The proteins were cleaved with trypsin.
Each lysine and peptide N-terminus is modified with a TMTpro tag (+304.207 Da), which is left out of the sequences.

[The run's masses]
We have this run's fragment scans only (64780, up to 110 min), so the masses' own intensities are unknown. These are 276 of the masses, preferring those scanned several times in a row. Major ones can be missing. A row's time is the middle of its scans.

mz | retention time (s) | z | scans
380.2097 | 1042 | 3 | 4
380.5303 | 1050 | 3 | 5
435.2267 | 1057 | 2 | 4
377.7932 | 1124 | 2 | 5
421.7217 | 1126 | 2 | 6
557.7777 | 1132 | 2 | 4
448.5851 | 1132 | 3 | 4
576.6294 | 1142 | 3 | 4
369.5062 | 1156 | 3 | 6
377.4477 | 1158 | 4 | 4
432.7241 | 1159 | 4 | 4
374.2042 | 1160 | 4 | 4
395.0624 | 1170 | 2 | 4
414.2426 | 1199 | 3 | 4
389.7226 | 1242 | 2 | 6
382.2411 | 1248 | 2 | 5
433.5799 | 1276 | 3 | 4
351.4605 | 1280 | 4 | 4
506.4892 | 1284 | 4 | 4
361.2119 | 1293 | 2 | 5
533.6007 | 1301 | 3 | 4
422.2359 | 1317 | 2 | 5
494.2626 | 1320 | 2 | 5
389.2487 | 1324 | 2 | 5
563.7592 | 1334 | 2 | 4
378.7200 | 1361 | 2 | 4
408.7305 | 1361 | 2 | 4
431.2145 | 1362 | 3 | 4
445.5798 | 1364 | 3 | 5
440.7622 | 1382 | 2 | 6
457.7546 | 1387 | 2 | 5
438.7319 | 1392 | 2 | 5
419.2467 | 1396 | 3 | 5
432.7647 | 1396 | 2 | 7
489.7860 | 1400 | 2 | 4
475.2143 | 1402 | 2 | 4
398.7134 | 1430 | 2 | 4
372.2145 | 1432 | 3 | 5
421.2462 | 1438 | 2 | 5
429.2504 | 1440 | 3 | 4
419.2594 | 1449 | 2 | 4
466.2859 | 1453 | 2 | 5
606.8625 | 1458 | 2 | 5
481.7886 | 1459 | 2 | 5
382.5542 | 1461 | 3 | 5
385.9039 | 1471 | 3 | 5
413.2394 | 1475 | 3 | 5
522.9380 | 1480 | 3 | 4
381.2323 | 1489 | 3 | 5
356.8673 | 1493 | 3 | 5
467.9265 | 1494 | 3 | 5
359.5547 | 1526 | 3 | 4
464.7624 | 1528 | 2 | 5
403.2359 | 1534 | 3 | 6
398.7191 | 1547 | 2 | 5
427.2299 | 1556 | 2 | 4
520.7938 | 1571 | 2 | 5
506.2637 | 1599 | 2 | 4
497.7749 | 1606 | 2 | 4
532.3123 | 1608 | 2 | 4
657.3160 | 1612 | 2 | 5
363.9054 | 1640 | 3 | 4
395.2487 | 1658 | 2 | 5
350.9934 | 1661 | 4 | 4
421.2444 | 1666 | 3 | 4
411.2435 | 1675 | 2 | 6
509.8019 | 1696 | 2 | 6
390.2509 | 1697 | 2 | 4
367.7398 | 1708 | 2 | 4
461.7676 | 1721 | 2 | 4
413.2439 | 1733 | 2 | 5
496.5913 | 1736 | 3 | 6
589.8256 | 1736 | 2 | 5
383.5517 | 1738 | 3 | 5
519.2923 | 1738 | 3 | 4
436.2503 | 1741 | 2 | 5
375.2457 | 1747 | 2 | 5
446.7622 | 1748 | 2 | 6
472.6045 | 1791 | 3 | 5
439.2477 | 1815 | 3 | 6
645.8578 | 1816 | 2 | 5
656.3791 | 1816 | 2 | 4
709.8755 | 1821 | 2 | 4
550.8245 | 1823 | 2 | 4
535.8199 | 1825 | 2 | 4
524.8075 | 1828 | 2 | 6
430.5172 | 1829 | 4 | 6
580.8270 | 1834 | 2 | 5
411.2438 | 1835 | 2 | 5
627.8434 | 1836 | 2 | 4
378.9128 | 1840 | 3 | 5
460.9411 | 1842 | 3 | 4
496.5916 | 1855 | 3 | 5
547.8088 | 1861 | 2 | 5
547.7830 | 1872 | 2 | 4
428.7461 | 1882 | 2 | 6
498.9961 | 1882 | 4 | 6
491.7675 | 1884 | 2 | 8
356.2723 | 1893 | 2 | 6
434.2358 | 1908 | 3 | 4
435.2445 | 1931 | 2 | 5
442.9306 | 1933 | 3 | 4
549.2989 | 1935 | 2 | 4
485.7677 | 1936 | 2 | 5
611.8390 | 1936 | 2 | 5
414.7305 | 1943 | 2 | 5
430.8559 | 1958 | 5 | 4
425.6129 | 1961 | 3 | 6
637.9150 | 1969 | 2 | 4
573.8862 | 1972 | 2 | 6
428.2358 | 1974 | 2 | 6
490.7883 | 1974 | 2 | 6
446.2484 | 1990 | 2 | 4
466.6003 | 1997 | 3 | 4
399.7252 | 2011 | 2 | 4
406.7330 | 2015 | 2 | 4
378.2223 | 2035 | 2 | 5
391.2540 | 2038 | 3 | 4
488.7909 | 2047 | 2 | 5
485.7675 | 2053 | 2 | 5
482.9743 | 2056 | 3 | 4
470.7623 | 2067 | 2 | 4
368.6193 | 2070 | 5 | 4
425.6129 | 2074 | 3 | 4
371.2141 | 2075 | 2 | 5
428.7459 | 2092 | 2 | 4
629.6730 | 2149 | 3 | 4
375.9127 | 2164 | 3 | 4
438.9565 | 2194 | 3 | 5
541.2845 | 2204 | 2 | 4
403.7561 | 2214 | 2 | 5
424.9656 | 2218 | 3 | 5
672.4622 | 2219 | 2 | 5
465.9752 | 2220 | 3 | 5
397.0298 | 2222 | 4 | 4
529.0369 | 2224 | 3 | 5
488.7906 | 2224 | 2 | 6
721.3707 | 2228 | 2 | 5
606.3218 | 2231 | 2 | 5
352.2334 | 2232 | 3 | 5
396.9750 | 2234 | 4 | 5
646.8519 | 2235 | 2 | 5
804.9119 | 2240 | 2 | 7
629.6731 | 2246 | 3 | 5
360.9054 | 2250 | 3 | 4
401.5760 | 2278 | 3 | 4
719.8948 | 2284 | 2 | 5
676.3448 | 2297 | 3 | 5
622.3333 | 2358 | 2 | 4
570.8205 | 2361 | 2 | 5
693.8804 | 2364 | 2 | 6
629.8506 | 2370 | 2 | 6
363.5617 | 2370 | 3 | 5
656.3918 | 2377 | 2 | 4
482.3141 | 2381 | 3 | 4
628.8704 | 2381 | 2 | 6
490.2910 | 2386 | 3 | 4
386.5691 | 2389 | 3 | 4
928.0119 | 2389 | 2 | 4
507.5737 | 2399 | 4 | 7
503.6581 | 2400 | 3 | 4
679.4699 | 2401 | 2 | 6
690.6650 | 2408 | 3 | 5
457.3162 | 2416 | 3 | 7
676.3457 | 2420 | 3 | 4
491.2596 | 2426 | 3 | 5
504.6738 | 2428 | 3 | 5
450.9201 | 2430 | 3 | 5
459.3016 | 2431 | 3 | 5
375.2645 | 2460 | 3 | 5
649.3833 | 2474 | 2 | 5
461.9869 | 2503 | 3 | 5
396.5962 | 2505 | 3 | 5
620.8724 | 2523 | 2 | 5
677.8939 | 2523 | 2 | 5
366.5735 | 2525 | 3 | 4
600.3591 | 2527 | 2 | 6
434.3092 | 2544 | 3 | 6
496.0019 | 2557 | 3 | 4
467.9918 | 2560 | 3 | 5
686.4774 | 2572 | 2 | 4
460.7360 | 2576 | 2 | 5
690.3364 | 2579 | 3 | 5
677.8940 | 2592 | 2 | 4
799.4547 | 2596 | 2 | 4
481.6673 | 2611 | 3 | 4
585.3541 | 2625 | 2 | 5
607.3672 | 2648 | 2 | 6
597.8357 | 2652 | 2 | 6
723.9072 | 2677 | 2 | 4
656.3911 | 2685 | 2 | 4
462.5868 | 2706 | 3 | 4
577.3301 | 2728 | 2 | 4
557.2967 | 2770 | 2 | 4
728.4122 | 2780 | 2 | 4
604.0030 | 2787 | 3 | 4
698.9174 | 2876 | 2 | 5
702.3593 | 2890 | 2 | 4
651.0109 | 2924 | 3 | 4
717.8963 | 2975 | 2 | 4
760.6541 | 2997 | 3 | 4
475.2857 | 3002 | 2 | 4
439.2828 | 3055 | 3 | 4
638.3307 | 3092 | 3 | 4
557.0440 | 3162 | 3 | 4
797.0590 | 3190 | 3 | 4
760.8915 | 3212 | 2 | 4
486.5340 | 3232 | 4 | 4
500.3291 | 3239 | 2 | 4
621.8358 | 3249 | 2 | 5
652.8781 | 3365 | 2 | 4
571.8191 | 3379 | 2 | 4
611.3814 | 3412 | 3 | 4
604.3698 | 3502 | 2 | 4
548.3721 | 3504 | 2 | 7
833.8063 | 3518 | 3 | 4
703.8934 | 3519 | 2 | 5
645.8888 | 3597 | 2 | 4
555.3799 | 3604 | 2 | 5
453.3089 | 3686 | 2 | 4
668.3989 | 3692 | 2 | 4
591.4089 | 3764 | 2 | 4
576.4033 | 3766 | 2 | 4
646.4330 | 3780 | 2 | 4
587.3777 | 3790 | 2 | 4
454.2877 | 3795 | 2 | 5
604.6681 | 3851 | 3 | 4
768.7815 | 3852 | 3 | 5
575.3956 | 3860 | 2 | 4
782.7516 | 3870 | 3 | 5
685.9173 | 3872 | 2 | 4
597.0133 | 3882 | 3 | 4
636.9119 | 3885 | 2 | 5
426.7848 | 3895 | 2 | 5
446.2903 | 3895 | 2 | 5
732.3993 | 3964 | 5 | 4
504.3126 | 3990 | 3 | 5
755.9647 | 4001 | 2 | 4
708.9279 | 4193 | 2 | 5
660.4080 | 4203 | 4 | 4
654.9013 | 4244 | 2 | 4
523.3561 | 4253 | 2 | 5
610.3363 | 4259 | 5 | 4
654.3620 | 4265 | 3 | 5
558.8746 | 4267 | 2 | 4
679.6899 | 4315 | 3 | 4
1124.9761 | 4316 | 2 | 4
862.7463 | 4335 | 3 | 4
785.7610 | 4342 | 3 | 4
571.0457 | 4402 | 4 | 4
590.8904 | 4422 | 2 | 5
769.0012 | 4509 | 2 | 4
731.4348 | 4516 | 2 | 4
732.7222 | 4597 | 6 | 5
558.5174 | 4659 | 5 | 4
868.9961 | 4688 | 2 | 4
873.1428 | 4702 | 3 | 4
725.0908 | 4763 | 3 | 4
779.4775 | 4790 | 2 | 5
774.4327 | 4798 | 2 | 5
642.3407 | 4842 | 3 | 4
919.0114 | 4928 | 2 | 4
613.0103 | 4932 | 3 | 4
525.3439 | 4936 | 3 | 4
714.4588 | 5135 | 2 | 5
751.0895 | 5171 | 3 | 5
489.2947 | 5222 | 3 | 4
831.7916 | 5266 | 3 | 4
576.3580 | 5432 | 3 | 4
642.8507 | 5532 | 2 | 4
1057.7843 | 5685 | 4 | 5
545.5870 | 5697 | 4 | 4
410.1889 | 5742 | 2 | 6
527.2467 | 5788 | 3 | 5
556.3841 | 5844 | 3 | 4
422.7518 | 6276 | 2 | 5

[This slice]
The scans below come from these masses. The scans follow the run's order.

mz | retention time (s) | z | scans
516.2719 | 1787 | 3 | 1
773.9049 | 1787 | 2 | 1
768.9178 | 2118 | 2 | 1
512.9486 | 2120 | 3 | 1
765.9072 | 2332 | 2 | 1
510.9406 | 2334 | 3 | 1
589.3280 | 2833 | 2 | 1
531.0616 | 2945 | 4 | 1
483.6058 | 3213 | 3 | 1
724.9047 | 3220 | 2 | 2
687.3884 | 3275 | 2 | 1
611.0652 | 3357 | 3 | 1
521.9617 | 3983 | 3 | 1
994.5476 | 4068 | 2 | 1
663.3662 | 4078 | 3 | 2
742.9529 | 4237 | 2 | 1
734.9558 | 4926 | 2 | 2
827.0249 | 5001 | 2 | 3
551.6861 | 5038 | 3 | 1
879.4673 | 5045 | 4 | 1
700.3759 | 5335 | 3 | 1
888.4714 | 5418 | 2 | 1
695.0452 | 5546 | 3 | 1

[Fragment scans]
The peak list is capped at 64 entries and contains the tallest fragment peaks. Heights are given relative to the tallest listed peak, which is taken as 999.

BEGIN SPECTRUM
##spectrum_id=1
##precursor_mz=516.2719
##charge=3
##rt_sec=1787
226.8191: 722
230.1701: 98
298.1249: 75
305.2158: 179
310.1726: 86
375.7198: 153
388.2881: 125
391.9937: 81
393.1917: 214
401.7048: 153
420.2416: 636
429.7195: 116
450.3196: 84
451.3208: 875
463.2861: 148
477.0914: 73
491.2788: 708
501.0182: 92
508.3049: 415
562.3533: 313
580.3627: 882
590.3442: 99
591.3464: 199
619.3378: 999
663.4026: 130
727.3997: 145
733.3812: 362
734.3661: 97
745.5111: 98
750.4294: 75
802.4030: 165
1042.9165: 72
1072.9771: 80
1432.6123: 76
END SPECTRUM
Explained peaks: 451.3208 [y1 +K], 580.3627 [y2 +E], 727.3997 [y3 +M[Oxidation]], 420.2416 [b1 +D], 491.2788 [b2 +A], 619.3378 [b3 +Q], 733.3812 [b4 +N], 562.3533 [y2-18], 663.4026 [y3-64], 750.4294 [y4-64], 802.4030 [b5-18], 463.2861 [a2], 591.3464 [a3], 305.2158 [cleaved tag]
Top candidate: DAQNSM[Oxidation]EK (99%)

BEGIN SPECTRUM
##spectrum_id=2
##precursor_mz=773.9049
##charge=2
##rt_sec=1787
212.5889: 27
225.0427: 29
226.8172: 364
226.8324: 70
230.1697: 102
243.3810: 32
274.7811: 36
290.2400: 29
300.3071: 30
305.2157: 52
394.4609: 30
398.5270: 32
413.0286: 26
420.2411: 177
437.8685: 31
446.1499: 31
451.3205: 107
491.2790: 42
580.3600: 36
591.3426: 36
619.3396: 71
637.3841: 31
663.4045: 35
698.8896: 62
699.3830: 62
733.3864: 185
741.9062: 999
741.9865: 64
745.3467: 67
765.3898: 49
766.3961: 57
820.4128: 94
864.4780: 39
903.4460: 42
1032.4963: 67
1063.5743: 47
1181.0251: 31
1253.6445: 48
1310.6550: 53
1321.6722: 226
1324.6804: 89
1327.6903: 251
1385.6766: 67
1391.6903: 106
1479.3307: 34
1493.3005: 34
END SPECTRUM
The same neutral mass as scan 1, in a different charge state and at about the same time. Recurring here: scan 1's b1, b2, b3, b4, y1 and y2.
Explained peaks: 451.3205 [y1 +K], 580.3600 [y2 +E], 420.2411 [b1 +D], 491.2790 [b2 +A], 619.3396 [b3 +Q], 733.3864 [b4 +N], 820.4128 [b5 +S], 663.4045 [y3-64], 864.4780 [y5-64], 1063.5743 [y7-64], 903.4460 [b6-64], 1032.4963 [b7-64], 591.3426 [a3], 741.9062 [parent-64^2+], 765.3898 [parent-17^2+], 305.2157 [cleaved tag]
Top candidate: DAQNSM[Oxidation]EK (99%)

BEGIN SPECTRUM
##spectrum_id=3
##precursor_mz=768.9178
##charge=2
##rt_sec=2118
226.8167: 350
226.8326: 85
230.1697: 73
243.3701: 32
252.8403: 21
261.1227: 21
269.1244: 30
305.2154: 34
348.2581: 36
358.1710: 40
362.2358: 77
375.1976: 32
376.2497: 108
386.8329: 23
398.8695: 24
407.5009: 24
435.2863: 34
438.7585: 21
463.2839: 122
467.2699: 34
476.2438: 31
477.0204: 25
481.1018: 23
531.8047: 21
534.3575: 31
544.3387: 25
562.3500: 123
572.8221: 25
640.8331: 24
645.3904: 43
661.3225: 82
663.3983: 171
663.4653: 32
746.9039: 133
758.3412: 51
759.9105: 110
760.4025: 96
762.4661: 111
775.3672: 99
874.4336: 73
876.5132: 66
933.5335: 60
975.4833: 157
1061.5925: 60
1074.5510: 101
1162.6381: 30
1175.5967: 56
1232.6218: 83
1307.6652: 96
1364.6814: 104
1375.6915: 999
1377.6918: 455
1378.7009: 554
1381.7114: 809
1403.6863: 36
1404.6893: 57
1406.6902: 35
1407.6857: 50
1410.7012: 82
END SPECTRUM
Explained peaks: 375.1976 [y3 +AER], 476.2438 [y4 +T], 661.3225 [y6 +GQ], 775.3672 [y7 +N], 874.4336 [y8 +V], 975.4833 [y9 +T], 1074.5510 [y10 +V], 1175.5967 [y11 +T], 362.2358 [b1 +G], 463.2839 [b2 +T], 562.3500 [b3 +V], 663.3983 [b4 +T], 762.4661 [b5 +V], 876.5132 [b6 +N], 933.5335 [b7 +G], 1061.5925 [b8 +Q], 1162.6381 [b9 +T], 358.1710 [y3-17], 758.3412 [y7-17], 544.3387 [b3-18], 645.3904 [b4-18], 435.2863 [a2], 534.3575 [a3], 759.9105 [parent-18^2+], 760.4025 [parent-17^2+], 305.2154 [cleaved tag]
Top candidate: GTVTVNGQTAER (99%)

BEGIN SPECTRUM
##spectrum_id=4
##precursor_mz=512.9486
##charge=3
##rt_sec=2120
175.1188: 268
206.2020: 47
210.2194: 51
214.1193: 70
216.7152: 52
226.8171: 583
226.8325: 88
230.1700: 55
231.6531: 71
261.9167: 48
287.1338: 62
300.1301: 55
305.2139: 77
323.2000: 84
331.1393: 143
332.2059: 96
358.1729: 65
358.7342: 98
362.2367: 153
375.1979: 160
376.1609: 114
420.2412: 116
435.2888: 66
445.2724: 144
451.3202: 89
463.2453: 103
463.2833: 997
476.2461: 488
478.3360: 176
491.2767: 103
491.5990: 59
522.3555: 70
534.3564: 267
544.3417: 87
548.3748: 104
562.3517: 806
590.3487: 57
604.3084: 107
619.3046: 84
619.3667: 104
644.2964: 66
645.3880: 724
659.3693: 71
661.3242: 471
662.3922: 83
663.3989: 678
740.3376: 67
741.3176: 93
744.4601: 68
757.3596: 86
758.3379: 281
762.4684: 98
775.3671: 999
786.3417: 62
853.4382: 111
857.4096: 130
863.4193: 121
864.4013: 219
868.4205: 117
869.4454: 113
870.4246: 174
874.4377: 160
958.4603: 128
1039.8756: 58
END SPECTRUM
The same neutral mass as scan 3, at another charge and at about the same time. The peaks in common include that scan's b3, b4, b5, y3, y4, y6, y7 and y8.
Explained peaks: 175.1188 [y1 +R], 375.1979 [y3 +AE], 476.2461 [y4 +T], 604.3084 [y5 +Q], 661.3242 [y6 +G], 775.3671 [y7 +N], 874.4377 [y8 +V], 362.2367 [b1 +G], 463.2833 [b2 +T], 562.3517 [b3 +V], 663.3989 [b4 +T], 762.4684 [b5 +V], 287.1338 [y2-17], 358.1729 [y3-17], 644.2964 [y6-17], 757.3596 [y7-18], 758.3379 [y7-17], 857.4096 [y8-17], 958.4603 [y9-17], 445.2724 [b2-18], 544.3417 [b3-18], 645.3880 [b4-18], 744.4601 [b5-18], 435.2888 [a2], 534.3564 [a3], 214.1193 [VN internal], 300.1301 [NGQ internal], 305.2139 [cleaved tag]
Top candidate: GTVTVNGQTAER (99%)

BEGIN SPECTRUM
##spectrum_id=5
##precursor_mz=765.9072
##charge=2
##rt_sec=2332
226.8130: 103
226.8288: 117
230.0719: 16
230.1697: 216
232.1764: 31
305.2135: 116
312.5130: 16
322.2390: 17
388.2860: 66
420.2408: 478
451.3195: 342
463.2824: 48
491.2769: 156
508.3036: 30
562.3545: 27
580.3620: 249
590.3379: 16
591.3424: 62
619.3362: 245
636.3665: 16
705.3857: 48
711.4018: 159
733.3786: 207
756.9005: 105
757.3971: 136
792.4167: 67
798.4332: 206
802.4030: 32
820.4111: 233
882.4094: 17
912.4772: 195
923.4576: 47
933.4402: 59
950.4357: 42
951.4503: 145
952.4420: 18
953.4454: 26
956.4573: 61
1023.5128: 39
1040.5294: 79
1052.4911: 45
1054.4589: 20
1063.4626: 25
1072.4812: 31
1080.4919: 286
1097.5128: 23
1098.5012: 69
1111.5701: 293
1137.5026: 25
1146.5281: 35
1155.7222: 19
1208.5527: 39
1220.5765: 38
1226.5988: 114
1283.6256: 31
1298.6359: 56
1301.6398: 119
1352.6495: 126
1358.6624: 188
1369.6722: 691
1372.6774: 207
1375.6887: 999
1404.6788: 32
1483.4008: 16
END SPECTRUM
Relative to scan 1, the neutral mass is about 15.99 Da lighter. Shared peaks include scan 1's b1, b2, b3, b4, y1 and y2. Shifted by that mass: scan 1's y3 to 711.4018.
Explained peaks: 451.3195 [y1 +K], 580.3620 [y2 +E], 711.4018 [y3 +M], 798.4332 [y4 +S], 912.4772 [y5 +N], 1040.5294 [y6 +Q], 1111.5701 [y7 +A], 420.2408 [b1 +D], 491.2769 [b2 +A], 619.3362 [b3 +Q], 733.3786 [b4 +N], 820.4111 [b5 +S], 951.4503 [b6 +M], 1080.4919 [b7 +E], 562.3545 [y2-18], 1023.5128 [y6-17], 802.4030 [b5-18], 933.4402 [b6-18], 1063.4626 [b7-17], 463.2824 [a2], 591.3424 [a3], 705.3857 [a4], 792.4167 [a5], 923.4576 [a6], 1052.4911 [a7], 756.9005 [parent-18^2+], 757.3971 [parent-17^2+], 305.2135 [cleaved tag]
Top candidate: DAQNSMEK (99%)

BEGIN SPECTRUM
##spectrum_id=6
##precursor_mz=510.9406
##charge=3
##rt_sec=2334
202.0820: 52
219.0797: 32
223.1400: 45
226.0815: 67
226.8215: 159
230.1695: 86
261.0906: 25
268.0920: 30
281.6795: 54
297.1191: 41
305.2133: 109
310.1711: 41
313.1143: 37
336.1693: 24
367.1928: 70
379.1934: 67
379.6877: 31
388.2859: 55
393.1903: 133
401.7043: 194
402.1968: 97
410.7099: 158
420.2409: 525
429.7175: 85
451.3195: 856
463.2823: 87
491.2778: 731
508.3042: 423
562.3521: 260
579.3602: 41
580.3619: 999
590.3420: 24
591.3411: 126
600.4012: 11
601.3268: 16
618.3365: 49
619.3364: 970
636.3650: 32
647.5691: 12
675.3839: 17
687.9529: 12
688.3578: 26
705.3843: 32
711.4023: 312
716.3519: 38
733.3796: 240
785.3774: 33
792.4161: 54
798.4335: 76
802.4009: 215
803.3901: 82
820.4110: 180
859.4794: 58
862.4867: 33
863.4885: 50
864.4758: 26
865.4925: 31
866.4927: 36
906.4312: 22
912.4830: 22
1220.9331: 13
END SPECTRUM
Same neutral mass as scan 5, at another charge and at about the same time. Shared peaks include scan 5's b3, b4, b5, y1, y2, y3, y4 and y5.
Explained peaks: 451.3195 [y1 +K], 580.3619 [y2 +E], 711.4023 [y3 +M], 798.4335 [y4 +S], 912.4830 [y5 +N], 420.2409 [b1 +D], 491.2778 [b2 +A], 619.3364 [b3 +Q], 733.3796 [b4 +N], 820.4110 [b5 +S], 562.3521 [y2-18], 281.6795 [y2-18^2+], 601.3268 [b3-18], 716.3519 [b4-17], 802.4009 [b5-18], 803.3901 [b5-17], 463.2823 [a2], 591.3411 [a3], 705.3843 [a4], 792.4161 [a5], 202.0820 [NS internal], 219.0797 [SM internal], 261.0906 [ME internal], 305.2133 [cleaved tag]
Top candidate: DAQNSMEK (99%)

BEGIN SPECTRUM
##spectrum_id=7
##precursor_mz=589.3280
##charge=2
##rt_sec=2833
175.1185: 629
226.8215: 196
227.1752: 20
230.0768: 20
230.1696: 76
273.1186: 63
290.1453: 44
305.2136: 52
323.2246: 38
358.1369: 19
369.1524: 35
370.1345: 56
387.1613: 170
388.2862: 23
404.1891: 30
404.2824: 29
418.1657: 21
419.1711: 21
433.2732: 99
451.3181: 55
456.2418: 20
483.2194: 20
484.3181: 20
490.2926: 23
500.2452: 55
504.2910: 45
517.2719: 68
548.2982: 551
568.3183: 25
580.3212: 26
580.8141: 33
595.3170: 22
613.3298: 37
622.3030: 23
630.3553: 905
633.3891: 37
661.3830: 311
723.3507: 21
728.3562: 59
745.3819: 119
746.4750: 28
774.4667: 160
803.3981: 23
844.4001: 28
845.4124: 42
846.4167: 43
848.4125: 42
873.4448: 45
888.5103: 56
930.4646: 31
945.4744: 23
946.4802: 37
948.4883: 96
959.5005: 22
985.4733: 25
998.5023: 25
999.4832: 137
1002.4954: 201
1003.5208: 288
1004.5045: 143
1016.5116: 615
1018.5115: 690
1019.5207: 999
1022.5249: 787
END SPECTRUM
Explained peaks: 175.1185 [y1 +R], 290.1453 [y2 +D], 404.1891 [y3 +N], 517.2719 [y4 +L], 630.3553 [y5 +L], 745.3819 [y6 +D], 433.2732 [b1 +Q], 548.2982 [b2 +D], 661.3830 [b3 +L], 774.4667 [b4 +L], 888.5103 [b5 +N], 273.1186 [y2-17], 387.1613 [y3-17], 500.2452 [y4-17], 613.3298 [y5-17], 728.3562 [y6-17], 633.3891 [a3], 746.4750 [a4], 580.3212 [parent-18^2+], 580.8141 [parent-17^2+], 227.1752 [LL internal], 230.0768 [ND internal], 456.2418 [DLLN internal], 305.2136 [cleaved tag]
Top candidate: QDLLNDR (99%)

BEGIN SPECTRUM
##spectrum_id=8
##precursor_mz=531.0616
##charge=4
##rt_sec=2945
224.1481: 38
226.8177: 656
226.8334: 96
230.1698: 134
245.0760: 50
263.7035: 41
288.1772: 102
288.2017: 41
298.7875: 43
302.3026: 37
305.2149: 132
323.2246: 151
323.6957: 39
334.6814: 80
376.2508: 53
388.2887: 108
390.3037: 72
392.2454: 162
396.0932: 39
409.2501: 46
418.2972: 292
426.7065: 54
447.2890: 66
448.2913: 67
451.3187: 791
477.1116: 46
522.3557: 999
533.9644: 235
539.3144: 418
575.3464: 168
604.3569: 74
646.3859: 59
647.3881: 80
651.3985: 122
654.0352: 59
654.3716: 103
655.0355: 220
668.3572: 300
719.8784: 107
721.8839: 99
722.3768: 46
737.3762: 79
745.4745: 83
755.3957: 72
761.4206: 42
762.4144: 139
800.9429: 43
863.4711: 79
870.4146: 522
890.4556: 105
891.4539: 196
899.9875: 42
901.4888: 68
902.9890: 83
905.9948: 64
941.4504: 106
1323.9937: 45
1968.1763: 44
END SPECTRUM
Explained peaks: -
Top candidate: unknown

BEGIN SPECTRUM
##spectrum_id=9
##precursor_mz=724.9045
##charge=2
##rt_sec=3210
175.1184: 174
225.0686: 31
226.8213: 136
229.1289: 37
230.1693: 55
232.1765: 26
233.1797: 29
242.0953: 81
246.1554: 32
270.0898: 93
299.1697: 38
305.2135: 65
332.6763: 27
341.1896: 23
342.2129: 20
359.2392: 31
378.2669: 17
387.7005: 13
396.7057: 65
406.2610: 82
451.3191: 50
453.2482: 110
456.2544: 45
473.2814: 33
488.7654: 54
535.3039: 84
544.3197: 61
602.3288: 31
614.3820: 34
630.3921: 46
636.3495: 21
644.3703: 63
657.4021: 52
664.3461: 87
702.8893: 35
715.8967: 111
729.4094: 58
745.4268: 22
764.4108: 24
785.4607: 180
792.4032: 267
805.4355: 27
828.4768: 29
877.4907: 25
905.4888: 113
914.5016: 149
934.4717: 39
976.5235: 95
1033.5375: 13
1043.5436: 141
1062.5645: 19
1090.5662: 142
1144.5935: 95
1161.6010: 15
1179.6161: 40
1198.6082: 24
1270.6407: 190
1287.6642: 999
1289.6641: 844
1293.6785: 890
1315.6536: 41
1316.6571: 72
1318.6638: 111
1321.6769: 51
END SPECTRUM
Explained peaks: 175.1184 [y1 +R], 246.1554 [y2 +A], 359.2392 [y3 +I], 473.2814 [y4 +N], 544.3197 [y5 +A], 657.4021 [y6 +L], 785.4607 [y7 +Q], 914.5016 [y8 +E], 1043.5436 [y9 +E], 406.2610 [b1 +T], 535.3039 [b2 +E], 664.3461 [b3 +E], 792.4032 [b4 +Q], 905.4888 [b5 +L], 976.5235 [b6 +A], 1090.5662 [b7 +N], 229.1289 [y2-17], 342.2129 [y3-17], 456.2544 [y4-17], 378.2669 [a1], 636.3495 [a3], 764.4108 [a4], 877.4907 [a5], 715.8967 [parent-18^2+], 299.1697 [LAN internal], 305.2135 [cleaved tag]
Top candidate: TEEQLANIAR (99%)

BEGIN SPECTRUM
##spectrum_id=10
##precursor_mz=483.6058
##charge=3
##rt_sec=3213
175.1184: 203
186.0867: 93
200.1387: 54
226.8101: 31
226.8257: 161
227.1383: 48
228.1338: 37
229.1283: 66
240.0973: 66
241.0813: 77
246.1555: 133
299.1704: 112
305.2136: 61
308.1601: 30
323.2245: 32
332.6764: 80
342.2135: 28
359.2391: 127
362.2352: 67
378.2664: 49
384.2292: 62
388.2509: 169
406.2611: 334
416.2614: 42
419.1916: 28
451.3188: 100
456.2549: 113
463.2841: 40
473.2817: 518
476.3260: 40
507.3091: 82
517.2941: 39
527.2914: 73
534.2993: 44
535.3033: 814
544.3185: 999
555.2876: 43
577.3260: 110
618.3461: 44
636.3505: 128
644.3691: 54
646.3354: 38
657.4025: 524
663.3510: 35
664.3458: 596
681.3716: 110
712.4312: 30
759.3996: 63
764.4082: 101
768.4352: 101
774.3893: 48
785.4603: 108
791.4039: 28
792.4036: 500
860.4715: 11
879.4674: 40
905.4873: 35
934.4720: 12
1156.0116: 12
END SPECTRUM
Same neutral mass as scan 9, at another charge and at about the same time. The peaks in common include scan 9's b5, y1, y2, y3, y4, y5, y6 and y7.
Explained peaks: 175.1184 [y1 +R], 246.1555 [y2 +A], 359.2391 [y3 +I], 473.2817 [y4 +N], 544.3185 [y5 +A], 657.4025 [y6 +L], 785.4603 [y7 +Q], 406.2611 [b1 +T], 535.3033 [b2 +E], 664.3458 [b3 +E], 792.4036 [b4 +Q], 905.4873 [b5 +L], 229.1283 [y2-17], 342.2135 [y3-17], 456.2549 [y4-17], 527.2914 [y5-17], 768.4352 [y7-17], 517.2941 [b2-18], 646.3354 [b3-18], 774.3893 [b4-18], 378.2664 [a1], 507.3091 [a2], 636.3505 [a3], 764.4082 [a4], 186.0867 [AN internal], 200.1387 [NI-28 internal], 228.1338 [NI internal], 299.1704 [LAN internal], 305.2136 [cleaved tag]
Top candidate: TEEQLANIAR (99%)

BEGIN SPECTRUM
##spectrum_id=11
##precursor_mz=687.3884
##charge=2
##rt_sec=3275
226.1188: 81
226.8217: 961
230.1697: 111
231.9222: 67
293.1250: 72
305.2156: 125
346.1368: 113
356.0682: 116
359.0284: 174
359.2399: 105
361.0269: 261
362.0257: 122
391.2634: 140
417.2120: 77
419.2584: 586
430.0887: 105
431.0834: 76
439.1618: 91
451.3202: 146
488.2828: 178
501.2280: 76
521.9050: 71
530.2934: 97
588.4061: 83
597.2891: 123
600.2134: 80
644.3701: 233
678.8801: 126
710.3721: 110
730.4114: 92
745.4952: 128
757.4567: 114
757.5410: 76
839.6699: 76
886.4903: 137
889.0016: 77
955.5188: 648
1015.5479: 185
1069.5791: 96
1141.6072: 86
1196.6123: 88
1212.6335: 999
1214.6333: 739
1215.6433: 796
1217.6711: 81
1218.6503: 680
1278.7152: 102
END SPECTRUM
Explained peaks: 359.2399 [y3 +LAR], 488.2828 [y4 +E], 730.4114 [y6 +LE], 955.5188 [y8 +PQ], 419.2584 [b1 +N], 644.3701 [b3 +PQ], 757.4567 [b4 +L], 886.4903 [b5 +E], 1015.5479 [b6 +E], 391.2634 [a1], 678.8801 [parent-17^2+], 597.2891 [PQLEE internal], 710.3721 [PQLEEL internal], 305.2156 [cleaved tag]
Top candidate: NPQLEELAR (99%)

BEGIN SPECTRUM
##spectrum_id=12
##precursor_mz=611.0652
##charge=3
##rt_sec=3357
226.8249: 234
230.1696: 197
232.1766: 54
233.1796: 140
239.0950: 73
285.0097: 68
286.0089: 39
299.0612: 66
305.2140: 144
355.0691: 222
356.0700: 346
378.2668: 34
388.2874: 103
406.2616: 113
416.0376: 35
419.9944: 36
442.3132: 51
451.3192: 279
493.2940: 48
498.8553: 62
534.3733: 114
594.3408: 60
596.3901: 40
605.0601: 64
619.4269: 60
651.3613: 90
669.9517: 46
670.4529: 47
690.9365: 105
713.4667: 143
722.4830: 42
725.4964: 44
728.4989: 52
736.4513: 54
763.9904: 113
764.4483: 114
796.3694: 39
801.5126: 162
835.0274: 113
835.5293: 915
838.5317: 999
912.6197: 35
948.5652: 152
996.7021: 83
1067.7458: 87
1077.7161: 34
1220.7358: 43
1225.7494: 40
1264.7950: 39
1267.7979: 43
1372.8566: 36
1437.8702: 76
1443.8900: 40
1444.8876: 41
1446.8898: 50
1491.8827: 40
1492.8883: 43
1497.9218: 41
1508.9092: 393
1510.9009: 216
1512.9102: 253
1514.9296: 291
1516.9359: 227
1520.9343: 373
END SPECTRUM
Explained peaks: 451.3192 [y1 +K], 442.3132 [y2^2+ +K], 996.7021 [y3 +L], 498.8553 [y3^2+], 1067.7458 [y4 +A], 534.3733 [y4^2+], 619.4269 [y6^2+ +GL], 669.9517 [y7^2+ +T], 713.4667 [y8^2+ +S], 406.2616 [b1 +T], 493.2940 [b2 +S], 594.3408 [b3 +T], 651.3613 [b4 +G], 764.4483 [b5 +L], 948.5652 [b7 +AL], 690.9365 [b8^2+ +K], 378.2668 [a1], 736.4513 [a5], 605.0601 [parent-18^3+], 305.2140 [cleaved tag], 670.4529 [y7^2+ 13C]
Top candidate: TSTGLALKK (99%)

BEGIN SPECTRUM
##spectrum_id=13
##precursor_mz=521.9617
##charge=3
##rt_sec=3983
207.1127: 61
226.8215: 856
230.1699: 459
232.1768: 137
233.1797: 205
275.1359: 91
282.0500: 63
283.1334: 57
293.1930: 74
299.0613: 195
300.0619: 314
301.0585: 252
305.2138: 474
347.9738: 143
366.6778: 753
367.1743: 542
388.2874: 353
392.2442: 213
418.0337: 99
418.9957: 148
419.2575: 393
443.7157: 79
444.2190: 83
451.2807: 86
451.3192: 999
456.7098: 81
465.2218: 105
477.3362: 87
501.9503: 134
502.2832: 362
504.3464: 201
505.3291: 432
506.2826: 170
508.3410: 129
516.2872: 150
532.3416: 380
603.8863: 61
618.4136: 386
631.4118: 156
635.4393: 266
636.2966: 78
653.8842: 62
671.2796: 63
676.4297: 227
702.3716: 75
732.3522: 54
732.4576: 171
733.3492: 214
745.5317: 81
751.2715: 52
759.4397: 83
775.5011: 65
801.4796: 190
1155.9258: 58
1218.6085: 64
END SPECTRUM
Explained peaks: -
Top candidate: no reliable match

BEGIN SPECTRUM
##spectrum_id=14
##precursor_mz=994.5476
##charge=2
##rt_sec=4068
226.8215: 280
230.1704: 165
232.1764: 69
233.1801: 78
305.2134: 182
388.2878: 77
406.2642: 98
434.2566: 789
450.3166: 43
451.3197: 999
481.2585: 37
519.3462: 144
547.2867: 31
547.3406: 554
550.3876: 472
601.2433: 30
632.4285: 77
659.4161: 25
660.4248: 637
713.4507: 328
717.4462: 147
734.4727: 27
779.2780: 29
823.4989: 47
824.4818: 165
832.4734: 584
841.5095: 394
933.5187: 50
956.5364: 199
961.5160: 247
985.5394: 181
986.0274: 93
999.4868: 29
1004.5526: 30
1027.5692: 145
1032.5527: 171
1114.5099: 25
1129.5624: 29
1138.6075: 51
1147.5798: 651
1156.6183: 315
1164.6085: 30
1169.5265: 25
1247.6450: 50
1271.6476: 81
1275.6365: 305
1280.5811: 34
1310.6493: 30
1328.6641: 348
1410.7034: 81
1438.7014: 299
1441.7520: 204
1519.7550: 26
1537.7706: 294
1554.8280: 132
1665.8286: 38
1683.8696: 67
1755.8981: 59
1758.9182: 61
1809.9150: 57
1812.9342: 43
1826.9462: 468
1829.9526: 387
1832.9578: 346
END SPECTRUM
Explained peaks: 451.3197 [y1 +K], 550.3876 [y2 +V], 713.4507 [y3 +Y], 841.5095 [y4 +Q], 956.5364 [y5 +D], 1027.5692 [y6 +A], 1156.6183 [y7 +E], 1271.6476 [y8 +D], 1328.6641 [y9 +G], 1441.7520 [y10 +L], 1554.8280 [y11 +I], 434.2566 [b1 +E], 547.3406 [b2 +I], 660.4248 [b3 +L], 717.4462 [b4 +G], 832.4734 [b5 +D], 961.5160 [b6 +E], 1032.5527 [b7 +A], 1147.5798 [b8 +D], 1275.6365 [b9 +Q], 1438.7014 [b10 +Y], 1537.7706 [b11 +V], 823.4989 [y4-18], 824.4818 [y4-17], 1138.6075 [y7-18], 1310.6493 [y9-18], 1129.5624 [b8-18], 1519.7550 [b11-18], 406.2642 [a1], 519.3462 [a2], 632.4285 [a3], 933.5187 [a6], 1004.5526 [a7], 1247.6450 [a9], 1410.7034 [a10], 985.5394 [parent-18^2+], 986.0274 [parent-17^2+], 305.2134 [cleaved tag]
Top candidate: EILGDEADQYVK (99%)

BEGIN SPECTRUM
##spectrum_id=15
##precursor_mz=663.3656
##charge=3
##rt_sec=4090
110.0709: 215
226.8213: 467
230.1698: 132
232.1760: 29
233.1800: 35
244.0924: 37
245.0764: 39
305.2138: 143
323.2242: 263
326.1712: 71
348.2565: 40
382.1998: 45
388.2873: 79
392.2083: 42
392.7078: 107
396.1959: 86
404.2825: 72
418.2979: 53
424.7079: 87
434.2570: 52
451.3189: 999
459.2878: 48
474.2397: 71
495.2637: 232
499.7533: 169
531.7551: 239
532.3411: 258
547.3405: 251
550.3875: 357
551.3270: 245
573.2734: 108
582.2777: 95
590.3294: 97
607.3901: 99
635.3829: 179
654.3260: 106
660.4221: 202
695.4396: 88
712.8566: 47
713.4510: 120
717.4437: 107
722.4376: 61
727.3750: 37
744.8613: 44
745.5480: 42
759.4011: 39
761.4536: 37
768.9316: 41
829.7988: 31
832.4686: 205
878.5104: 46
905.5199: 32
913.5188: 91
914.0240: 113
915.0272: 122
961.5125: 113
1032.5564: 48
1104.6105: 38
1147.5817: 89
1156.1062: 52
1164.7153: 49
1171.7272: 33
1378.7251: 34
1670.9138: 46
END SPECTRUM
The same neutral mass as scan 14, in a different charge state and at about the same time. Shared peaks include that scan's b4, b5, b6, b7, b8, y1, y2 and y3.
Explained peaks: 451.3189 [y1 +K], 550.3875 [y2 +V], 713.4510 [y3 +Y], 434.2570 [b1 +E], 547.3405 [b2 +I], 660.4221 [b3 +L], 717.4437 [b4 +G], 832.4686 [b5 +D], 961.5125 [b6 +E], 1032.5564 [b7 +A], 1147.5817 [b8 +D], 695.4396 [y3-18], 712.8566 [y10-17^2+], 305.2138 [cleaved tag]
Top candidate: EILGDEADQYVK (99%)

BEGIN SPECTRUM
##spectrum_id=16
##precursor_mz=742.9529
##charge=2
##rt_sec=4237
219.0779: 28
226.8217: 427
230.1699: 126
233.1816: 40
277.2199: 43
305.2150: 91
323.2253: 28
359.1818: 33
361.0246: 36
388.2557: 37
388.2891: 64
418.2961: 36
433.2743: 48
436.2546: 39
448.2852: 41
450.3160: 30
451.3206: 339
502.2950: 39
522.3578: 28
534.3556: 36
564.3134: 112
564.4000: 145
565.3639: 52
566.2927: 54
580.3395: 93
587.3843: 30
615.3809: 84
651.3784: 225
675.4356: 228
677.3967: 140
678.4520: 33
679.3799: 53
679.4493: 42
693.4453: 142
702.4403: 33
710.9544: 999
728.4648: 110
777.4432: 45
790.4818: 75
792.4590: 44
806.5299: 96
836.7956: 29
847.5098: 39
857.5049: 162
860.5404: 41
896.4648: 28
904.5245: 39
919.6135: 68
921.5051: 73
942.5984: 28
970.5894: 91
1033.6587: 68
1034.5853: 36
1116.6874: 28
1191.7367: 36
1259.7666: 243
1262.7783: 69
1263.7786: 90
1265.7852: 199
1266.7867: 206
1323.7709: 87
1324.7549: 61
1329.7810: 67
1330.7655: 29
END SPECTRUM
Explained peaks: 451.3206 [y1 +K], 564.4000 [y2 +I], 693.4453 [y3 +E], 806.5299 [y4 +L], 919.6135 [y5 +L], 1033.6587 [y6 +N], 566.2927 [b2 +M[Oxidation]N], 679.3799 [b3 +L], 792.4590 [b4 +L], 921.5051 [b5 +E], 1034.5853 [b6 +I], 675.4356 [y3-18], 502.2950 [b2-64], 615.3809 [b3-64], 728.4648 [b4-64], 857.5049 [b5-64], 970.5894 [b6-64], 651.3784 [a3], 710.9544 [parent-64^2+], 305.2150 [cleaved tag]
Top candidate: M[Oxidation]NLLEIK (99%)

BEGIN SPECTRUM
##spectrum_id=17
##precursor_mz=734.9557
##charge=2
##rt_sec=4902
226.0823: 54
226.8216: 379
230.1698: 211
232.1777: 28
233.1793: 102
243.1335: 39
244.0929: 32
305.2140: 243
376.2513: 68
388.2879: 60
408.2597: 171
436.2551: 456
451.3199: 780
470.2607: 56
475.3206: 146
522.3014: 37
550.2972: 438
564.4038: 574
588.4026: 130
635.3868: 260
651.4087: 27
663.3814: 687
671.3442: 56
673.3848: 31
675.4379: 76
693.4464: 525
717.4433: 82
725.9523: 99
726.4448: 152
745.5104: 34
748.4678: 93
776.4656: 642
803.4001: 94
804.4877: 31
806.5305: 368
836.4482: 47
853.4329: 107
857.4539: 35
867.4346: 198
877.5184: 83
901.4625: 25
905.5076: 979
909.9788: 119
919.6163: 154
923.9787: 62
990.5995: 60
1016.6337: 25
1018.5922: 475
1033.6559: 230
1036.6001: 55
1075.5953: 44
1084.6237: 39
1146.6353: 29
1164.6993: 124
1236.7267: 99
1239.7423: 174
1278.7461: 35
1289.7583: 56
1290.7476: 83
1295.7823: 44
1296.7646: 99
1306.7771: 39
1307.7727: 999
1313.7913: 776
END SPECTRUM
Against scan 16, the neutral mass is about 15.99 Da lighter. Shared peaks include that scan's y1, y2, y3, y4, y5 and y6. Moved by the same mass: scan 16's b2 to 550.2972, b3 to 663.3814, b4 to 776.4656, b5 to 905.5076, b6 to 1018.5922.
Explained peaks: 451.3199 [y1 +K], 564.4038 [y2 +I], 693.4464 [y3 +E], 806.5305 [y4 +L], 919.6163 [y5 +L], 1033.6559 [y6 +N], 436.2551 [b1 +M], 550.2972 [b2 +N], 663.3814 [b3 +L], 776.4656 [b4 +L], 905.5076 [b5 +E], 1018.5922 [b6 +I], 675.4379 [y3-18], 1016.6337 [y6-17], 408.2597 [a1], 522.3014 [a2], 635.3868 [a3], 748.4678 [a4], 877.5184 [a5], 990.5995 [a6], 725.9523 [parent-18^2+], 726.4448 [parent-17^2+], 243.1335 [LE internal], 470.2607 [NLLE internal], 305.2140 [cleaved tag]
Top candidate: MNLLEIK (99%)

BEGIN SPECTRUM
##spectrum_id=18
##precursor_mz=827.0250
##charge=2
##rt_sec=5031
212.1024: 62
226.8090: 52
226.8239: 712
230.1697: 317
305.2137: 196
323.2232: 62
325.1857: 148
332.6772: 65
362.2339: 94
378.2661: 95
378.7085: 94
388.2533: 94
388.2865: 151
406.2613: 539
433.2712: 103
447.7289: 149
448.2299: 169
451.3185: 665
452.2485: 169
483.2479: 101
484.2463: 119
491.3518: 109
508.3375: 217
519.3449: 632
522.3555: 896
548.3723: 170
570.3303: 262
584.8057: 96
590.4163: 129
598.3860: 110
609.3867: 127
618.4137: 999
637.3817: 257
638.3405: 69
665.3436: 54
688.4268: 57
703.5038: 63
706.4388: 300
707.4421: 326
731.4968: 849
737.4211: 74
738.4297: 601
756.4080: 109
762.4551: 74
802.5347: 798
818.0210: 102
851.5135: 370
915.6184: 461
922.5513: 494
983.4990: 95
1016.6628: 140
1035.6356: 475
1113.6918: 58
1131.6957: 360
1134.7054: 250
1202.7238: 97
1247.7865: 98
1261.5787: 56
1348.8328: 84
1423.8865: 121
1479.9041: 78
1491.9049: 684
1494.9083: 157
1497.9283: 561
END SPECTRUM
Explained peaks: 451.3185 [y1 +K], 522.3555 [y2 +A], 637.3817 [y3 +D], 738.4297 [y4 +T], 851.5135 [y5 +L], 922.5513 [y6 +A], 1035.6356 [y7 +L], 1134.7054 [y8 +V], 1247.7865 [y9 +L], 406.2613 [b1 +T], 519.3449 [b2 +L], 618.4137 [b3 +V], 731.4968 [b4 +L], 802.5347 [b5 +A], 915.6184 [b6 +L], 1016.6628 [b7 +T], 1131.6957 [b8 +D], 1202.7238 [b9 +A], 378.2661 [a1], 491.3518 [a2], 590.4163 [a3], 703.5038 [a4], 818.0210 [parent-18^2+], 305.2137 [cleaved tag]
Top candidate: TLVLALTDAK (99%)

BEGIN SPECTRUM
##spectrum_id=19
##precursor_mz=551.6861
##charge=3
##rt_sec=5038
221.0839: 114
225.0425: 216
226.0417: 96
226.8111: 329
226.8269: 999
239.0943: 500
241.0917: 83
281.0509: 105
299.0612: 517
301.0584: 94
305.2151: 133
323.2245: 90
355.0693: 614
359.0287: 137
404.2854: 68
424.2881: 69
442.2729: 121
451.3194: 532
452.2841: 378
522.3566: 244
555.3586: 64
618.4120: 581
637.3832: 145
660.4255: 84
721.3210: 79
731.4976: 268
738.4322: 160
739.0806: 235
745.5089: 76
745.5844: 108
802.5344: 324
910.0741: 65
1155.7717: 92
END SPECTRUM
The same neutral mass as scan 18, in a different charge state and at about the same time. Shared peaks include that scan's b3, b4, b5, y1, y2, y3 and y4.
Explained peaks: 451.3194 [y1 +K], 522.3566 [y2 +A], 637.3832 [y3 +D], 738.4322 [y4 +T], 618.4120 [b3 +TLV], 731.4976 [b4 +L], 802.5344 [b5 +A], 305.2151 [cleaved tag]
Top candidate: TLVLALTDAK (99%)

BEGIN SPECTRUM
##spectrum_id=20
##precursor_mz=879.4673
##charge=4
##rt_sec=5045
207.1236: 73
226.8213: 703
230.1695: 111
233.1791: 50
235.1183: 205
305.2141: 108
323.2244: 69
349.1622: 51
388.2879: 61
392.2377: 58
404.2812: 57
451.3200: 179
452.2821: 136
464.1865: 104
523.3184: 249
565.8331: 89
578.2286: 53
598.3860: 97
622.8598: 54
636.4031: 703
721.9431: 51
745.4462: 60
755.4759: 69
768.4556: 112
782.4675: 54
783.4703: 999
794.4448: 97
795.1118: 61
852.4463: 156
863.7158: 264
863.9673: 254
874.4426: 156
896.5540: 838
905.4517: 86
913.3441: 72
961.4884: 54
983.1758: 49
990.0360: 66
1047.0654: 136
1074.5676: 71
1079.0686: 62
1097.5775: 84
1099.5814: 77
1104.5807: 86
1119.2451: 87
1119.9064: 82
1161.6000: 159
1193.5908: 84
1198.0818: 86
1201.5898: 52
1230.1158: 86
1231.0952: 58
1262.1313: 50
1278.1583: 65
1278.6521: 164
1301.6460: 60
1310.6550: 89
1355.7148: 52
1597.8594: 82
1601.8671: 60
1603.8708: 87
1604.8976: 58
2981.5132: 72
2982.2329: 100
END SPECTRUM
Explained peaks: 451.3200 [y1 +K], 598.3860 [y2 +F], 961.4884 [y5 +ESM[Oxidation]], 452.2821 [b1 +F], 523.3184 [b2 +A], 636.4031 [b3 +I], 783.4703 [b4 +F], 896.5540 [b5 +I], 565.8331 [b7^2+ +PH], 622.8598 [b8^2+ +N], 768.4556 [y4-64], 1301.6460 [y17-17^2+], 755.4759 [a4], 207.1236 [PH-28 internal], 235.1183 [PH internal], 349.1622 [PHN internal], 464.1865 [PHND internal], 578.2286 [PHNDN internal], 305.2141 [cleaved tag]
Top candidate: FAIFIPHNDNGYDEAKIESM[Oxidation]FK (99%)

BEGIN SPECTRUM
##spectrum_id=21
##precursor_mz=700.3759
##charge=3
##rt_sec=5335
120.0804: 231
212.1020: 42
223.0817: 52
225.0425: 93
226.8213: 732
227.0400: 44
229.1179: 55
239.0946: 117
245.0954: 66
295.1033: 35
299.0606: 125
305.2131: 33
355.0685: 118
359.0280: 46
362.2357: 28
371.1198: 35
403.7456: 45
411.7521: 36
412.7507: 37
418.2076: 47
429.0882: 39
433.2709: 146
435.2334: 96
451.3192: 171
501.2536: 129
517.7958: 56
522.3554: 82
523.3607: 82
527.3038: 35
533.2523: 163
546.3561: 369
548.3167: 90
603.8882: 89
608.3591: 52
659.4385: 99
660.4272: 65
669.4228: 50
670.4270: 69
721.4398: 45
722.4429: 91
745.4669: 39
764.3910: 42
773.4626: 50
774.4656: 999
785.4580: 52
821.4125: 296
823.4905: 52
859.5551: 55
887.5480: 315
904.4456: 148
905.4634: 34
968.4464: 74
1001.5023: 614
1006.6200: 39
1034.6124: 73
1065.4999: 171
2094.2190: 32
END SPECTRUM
Explained peaks: 435.2334 [y3 +PYR], 548.3167 [y4 +L], 764.3910 [y6 +SE], 821.4125 [y7 +G], 968.4464 [y8 +M[Oxidation]], 1065.4999 [y9 +P], 533.2523 [y9^2+], 362.2357 [b1 +G], 433.2709 [b2 +A], 546.3561 [b3 +L], 659.4385 [b4 +L], 774.4656 [b5 +D], 887.5480 [b6 +L], 1034.6124 [b7 +F], 418.2076 [y3-17], 904.4456 [y8-64], 1001.5023 [y9-64], 501.2536 [y9-64^2+], 859.5551 [a6], 1006.6200 [a7], 229.1179 [LD internal], 245.0954 [PM[Oxidation] internal], 120.0804 [imm(F)], 305.2131 [cleaved tag]
Top candidate: GALLDLFPM[Oxidation]GSELPYR (99%)

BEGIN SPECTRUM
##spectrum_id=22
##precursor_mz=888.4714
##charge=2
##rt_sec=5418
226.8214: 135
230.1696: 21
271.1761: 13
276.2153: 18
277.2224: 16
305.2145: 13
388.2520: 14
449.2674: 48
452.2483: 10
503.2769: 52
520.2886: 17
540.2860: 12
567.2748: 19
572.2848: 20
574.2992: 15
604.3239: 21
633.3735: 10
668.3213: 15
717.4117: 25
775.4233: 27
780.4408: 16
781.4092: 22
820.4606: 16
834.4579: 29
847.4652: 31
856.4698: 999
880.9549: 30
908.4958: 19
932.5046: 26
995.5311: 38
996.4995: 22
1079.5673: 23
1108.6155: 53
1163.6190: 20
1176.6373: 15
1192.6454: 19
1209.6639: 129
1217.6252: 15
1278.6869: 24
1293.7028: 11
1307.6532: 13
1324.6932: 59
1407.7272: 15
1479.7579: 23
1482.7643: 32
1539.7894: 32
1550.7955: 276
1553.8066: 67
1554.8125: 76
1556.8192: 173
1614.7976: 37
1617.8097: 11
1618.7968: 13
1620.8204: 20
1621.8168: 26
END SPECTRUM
Explained peaks: 520.2886 [y4], 633.3735 [y5 +L], 780.4408 [y6 +F], 908.4958 [y7 +Q], 995.5311 [y8 +S], 1108.6155 [y9 +I], 1209.6639 [y10 +T], 1324.6932 [y11 +D], 452.2483 [b1 +M[Oxidation]], 567.2748 [b2 +D], 668.3213 [b3 +T], 781.4092 [b4 +I], 996.4995 [b6 +SQ], 271.1761 [y2-17], 1192.6454 [y10-17], 1307.6532 [y11-17], 503.2769 [b2-64], 604.3239 [b3-64], 717.4117 [b4-64], 1079.5673 [b7-64], 1293.7028 [b9-64], 856.4698 [parent-64^2+], 305.2145 [cleaved tag]
Top candidate: M[Oxidation]DTISQFLTMIR (99%)

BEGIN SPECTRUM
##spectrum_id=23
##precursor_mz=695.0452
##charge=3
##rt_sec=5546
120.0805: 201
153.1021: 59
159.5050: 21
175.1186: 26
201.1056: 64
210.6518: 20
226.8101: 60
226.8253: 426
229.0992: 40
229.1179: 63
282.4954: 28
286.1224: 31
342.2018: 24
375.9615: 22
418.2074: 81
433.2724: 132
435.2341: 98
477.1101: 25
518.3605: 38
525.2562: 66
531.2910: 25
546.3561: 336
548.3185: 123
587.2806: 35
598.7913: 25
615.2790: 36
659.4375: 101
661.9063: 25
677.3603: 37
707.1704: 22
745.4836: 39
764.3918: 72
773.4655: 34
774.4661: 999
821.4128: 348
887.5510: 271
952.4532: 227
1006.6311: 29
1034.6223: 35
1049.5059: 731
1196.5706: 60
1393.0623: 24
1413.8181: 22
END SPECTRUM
Against scan 21, the neutral mass is about 15.99 Da lighter. The peaks in common include scan 21's b4, b5, b6, b7, y3, y4, y6 and y7. Moved by the same mass, divided by the ion's charge: scan 21's y8 to 952.4532, y9 to 1049.5059, y9^2+ to 525.2562.
Explained peaks: 175.1186 [y1 +R], 435.2341 [y3 +PY], 548.3185 [y4 +L], 677.3603 [y5 +E], 764.3918 [y6 +S], 821.4128 [y7 +G], 952.4532 [y8 +M], 1049.5059 [y9 +P], 525.2562 [y9^2+], 1196.5706 [y10 +F], 598.7913 [y10^2+], 433.2724 [b2 +GA], 546.3561 [b3 +L], 659.4375 [b4 +L], 774.4661 [b5 +D], 887.5510 [b6 +L], 1034.6223 [b7 +F], 418.2074 [y3-17], 531.2910 [y4-17], 518.3605 [a3], 201.1056 [PM-28 internal], 229.0992 [PM internal], 229.1179 [LD internal], 286.1224 [PMG internal], 342.2018 [LLD internal], 615.2790 [PMGSEL internal], 120.0805 [imm(F)]
Top candidate: GALLDLFPMGSELPYR (99%)

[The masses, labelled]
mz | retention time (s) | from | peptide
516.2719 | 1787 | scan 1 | DAQNSM[Oxidation]EK
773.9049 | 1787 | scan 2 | DAQNSM[Oxidation]EK
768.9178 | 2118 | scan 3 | GTVTVNGQTAER
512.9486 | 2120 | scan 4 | GTVTVNGQTAER
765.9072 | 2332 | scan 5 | DAQNSMEK
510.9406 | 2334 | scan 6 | DAQNSMEK
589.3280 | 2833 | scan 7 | QDLLNDR
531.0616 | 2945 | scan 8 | unknown
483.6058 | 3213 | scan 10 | TEEQLANIAR
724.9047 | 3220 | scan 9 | TEEQLANIAR
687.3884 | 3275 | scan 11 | NPQLEELAR
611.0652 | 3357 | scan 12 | TSTGLALKK
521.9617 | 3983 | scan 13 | unknown
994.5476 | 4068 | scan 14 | EILGDEADQYVK
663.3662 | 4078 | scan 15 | EILGDEADQYVK
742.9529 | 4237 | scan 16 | M[Oxidation]NLLEIK
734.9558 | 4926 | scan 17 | MNLLEIK
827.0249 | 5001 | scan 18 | TLVLALTDAK
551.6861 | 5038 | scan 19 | TLVLALTDAK
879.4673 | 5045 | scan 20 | FAIFIPHNDNGYDEAKIESM[Oxidation]FK
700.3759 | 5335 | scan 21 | GALLDLFPM[Oxidation]GSELPYR
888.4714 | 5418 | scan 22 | M[Oxidation]DTISQFLTMIR
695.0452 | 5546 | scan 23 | GALLDLFPMGSELPYR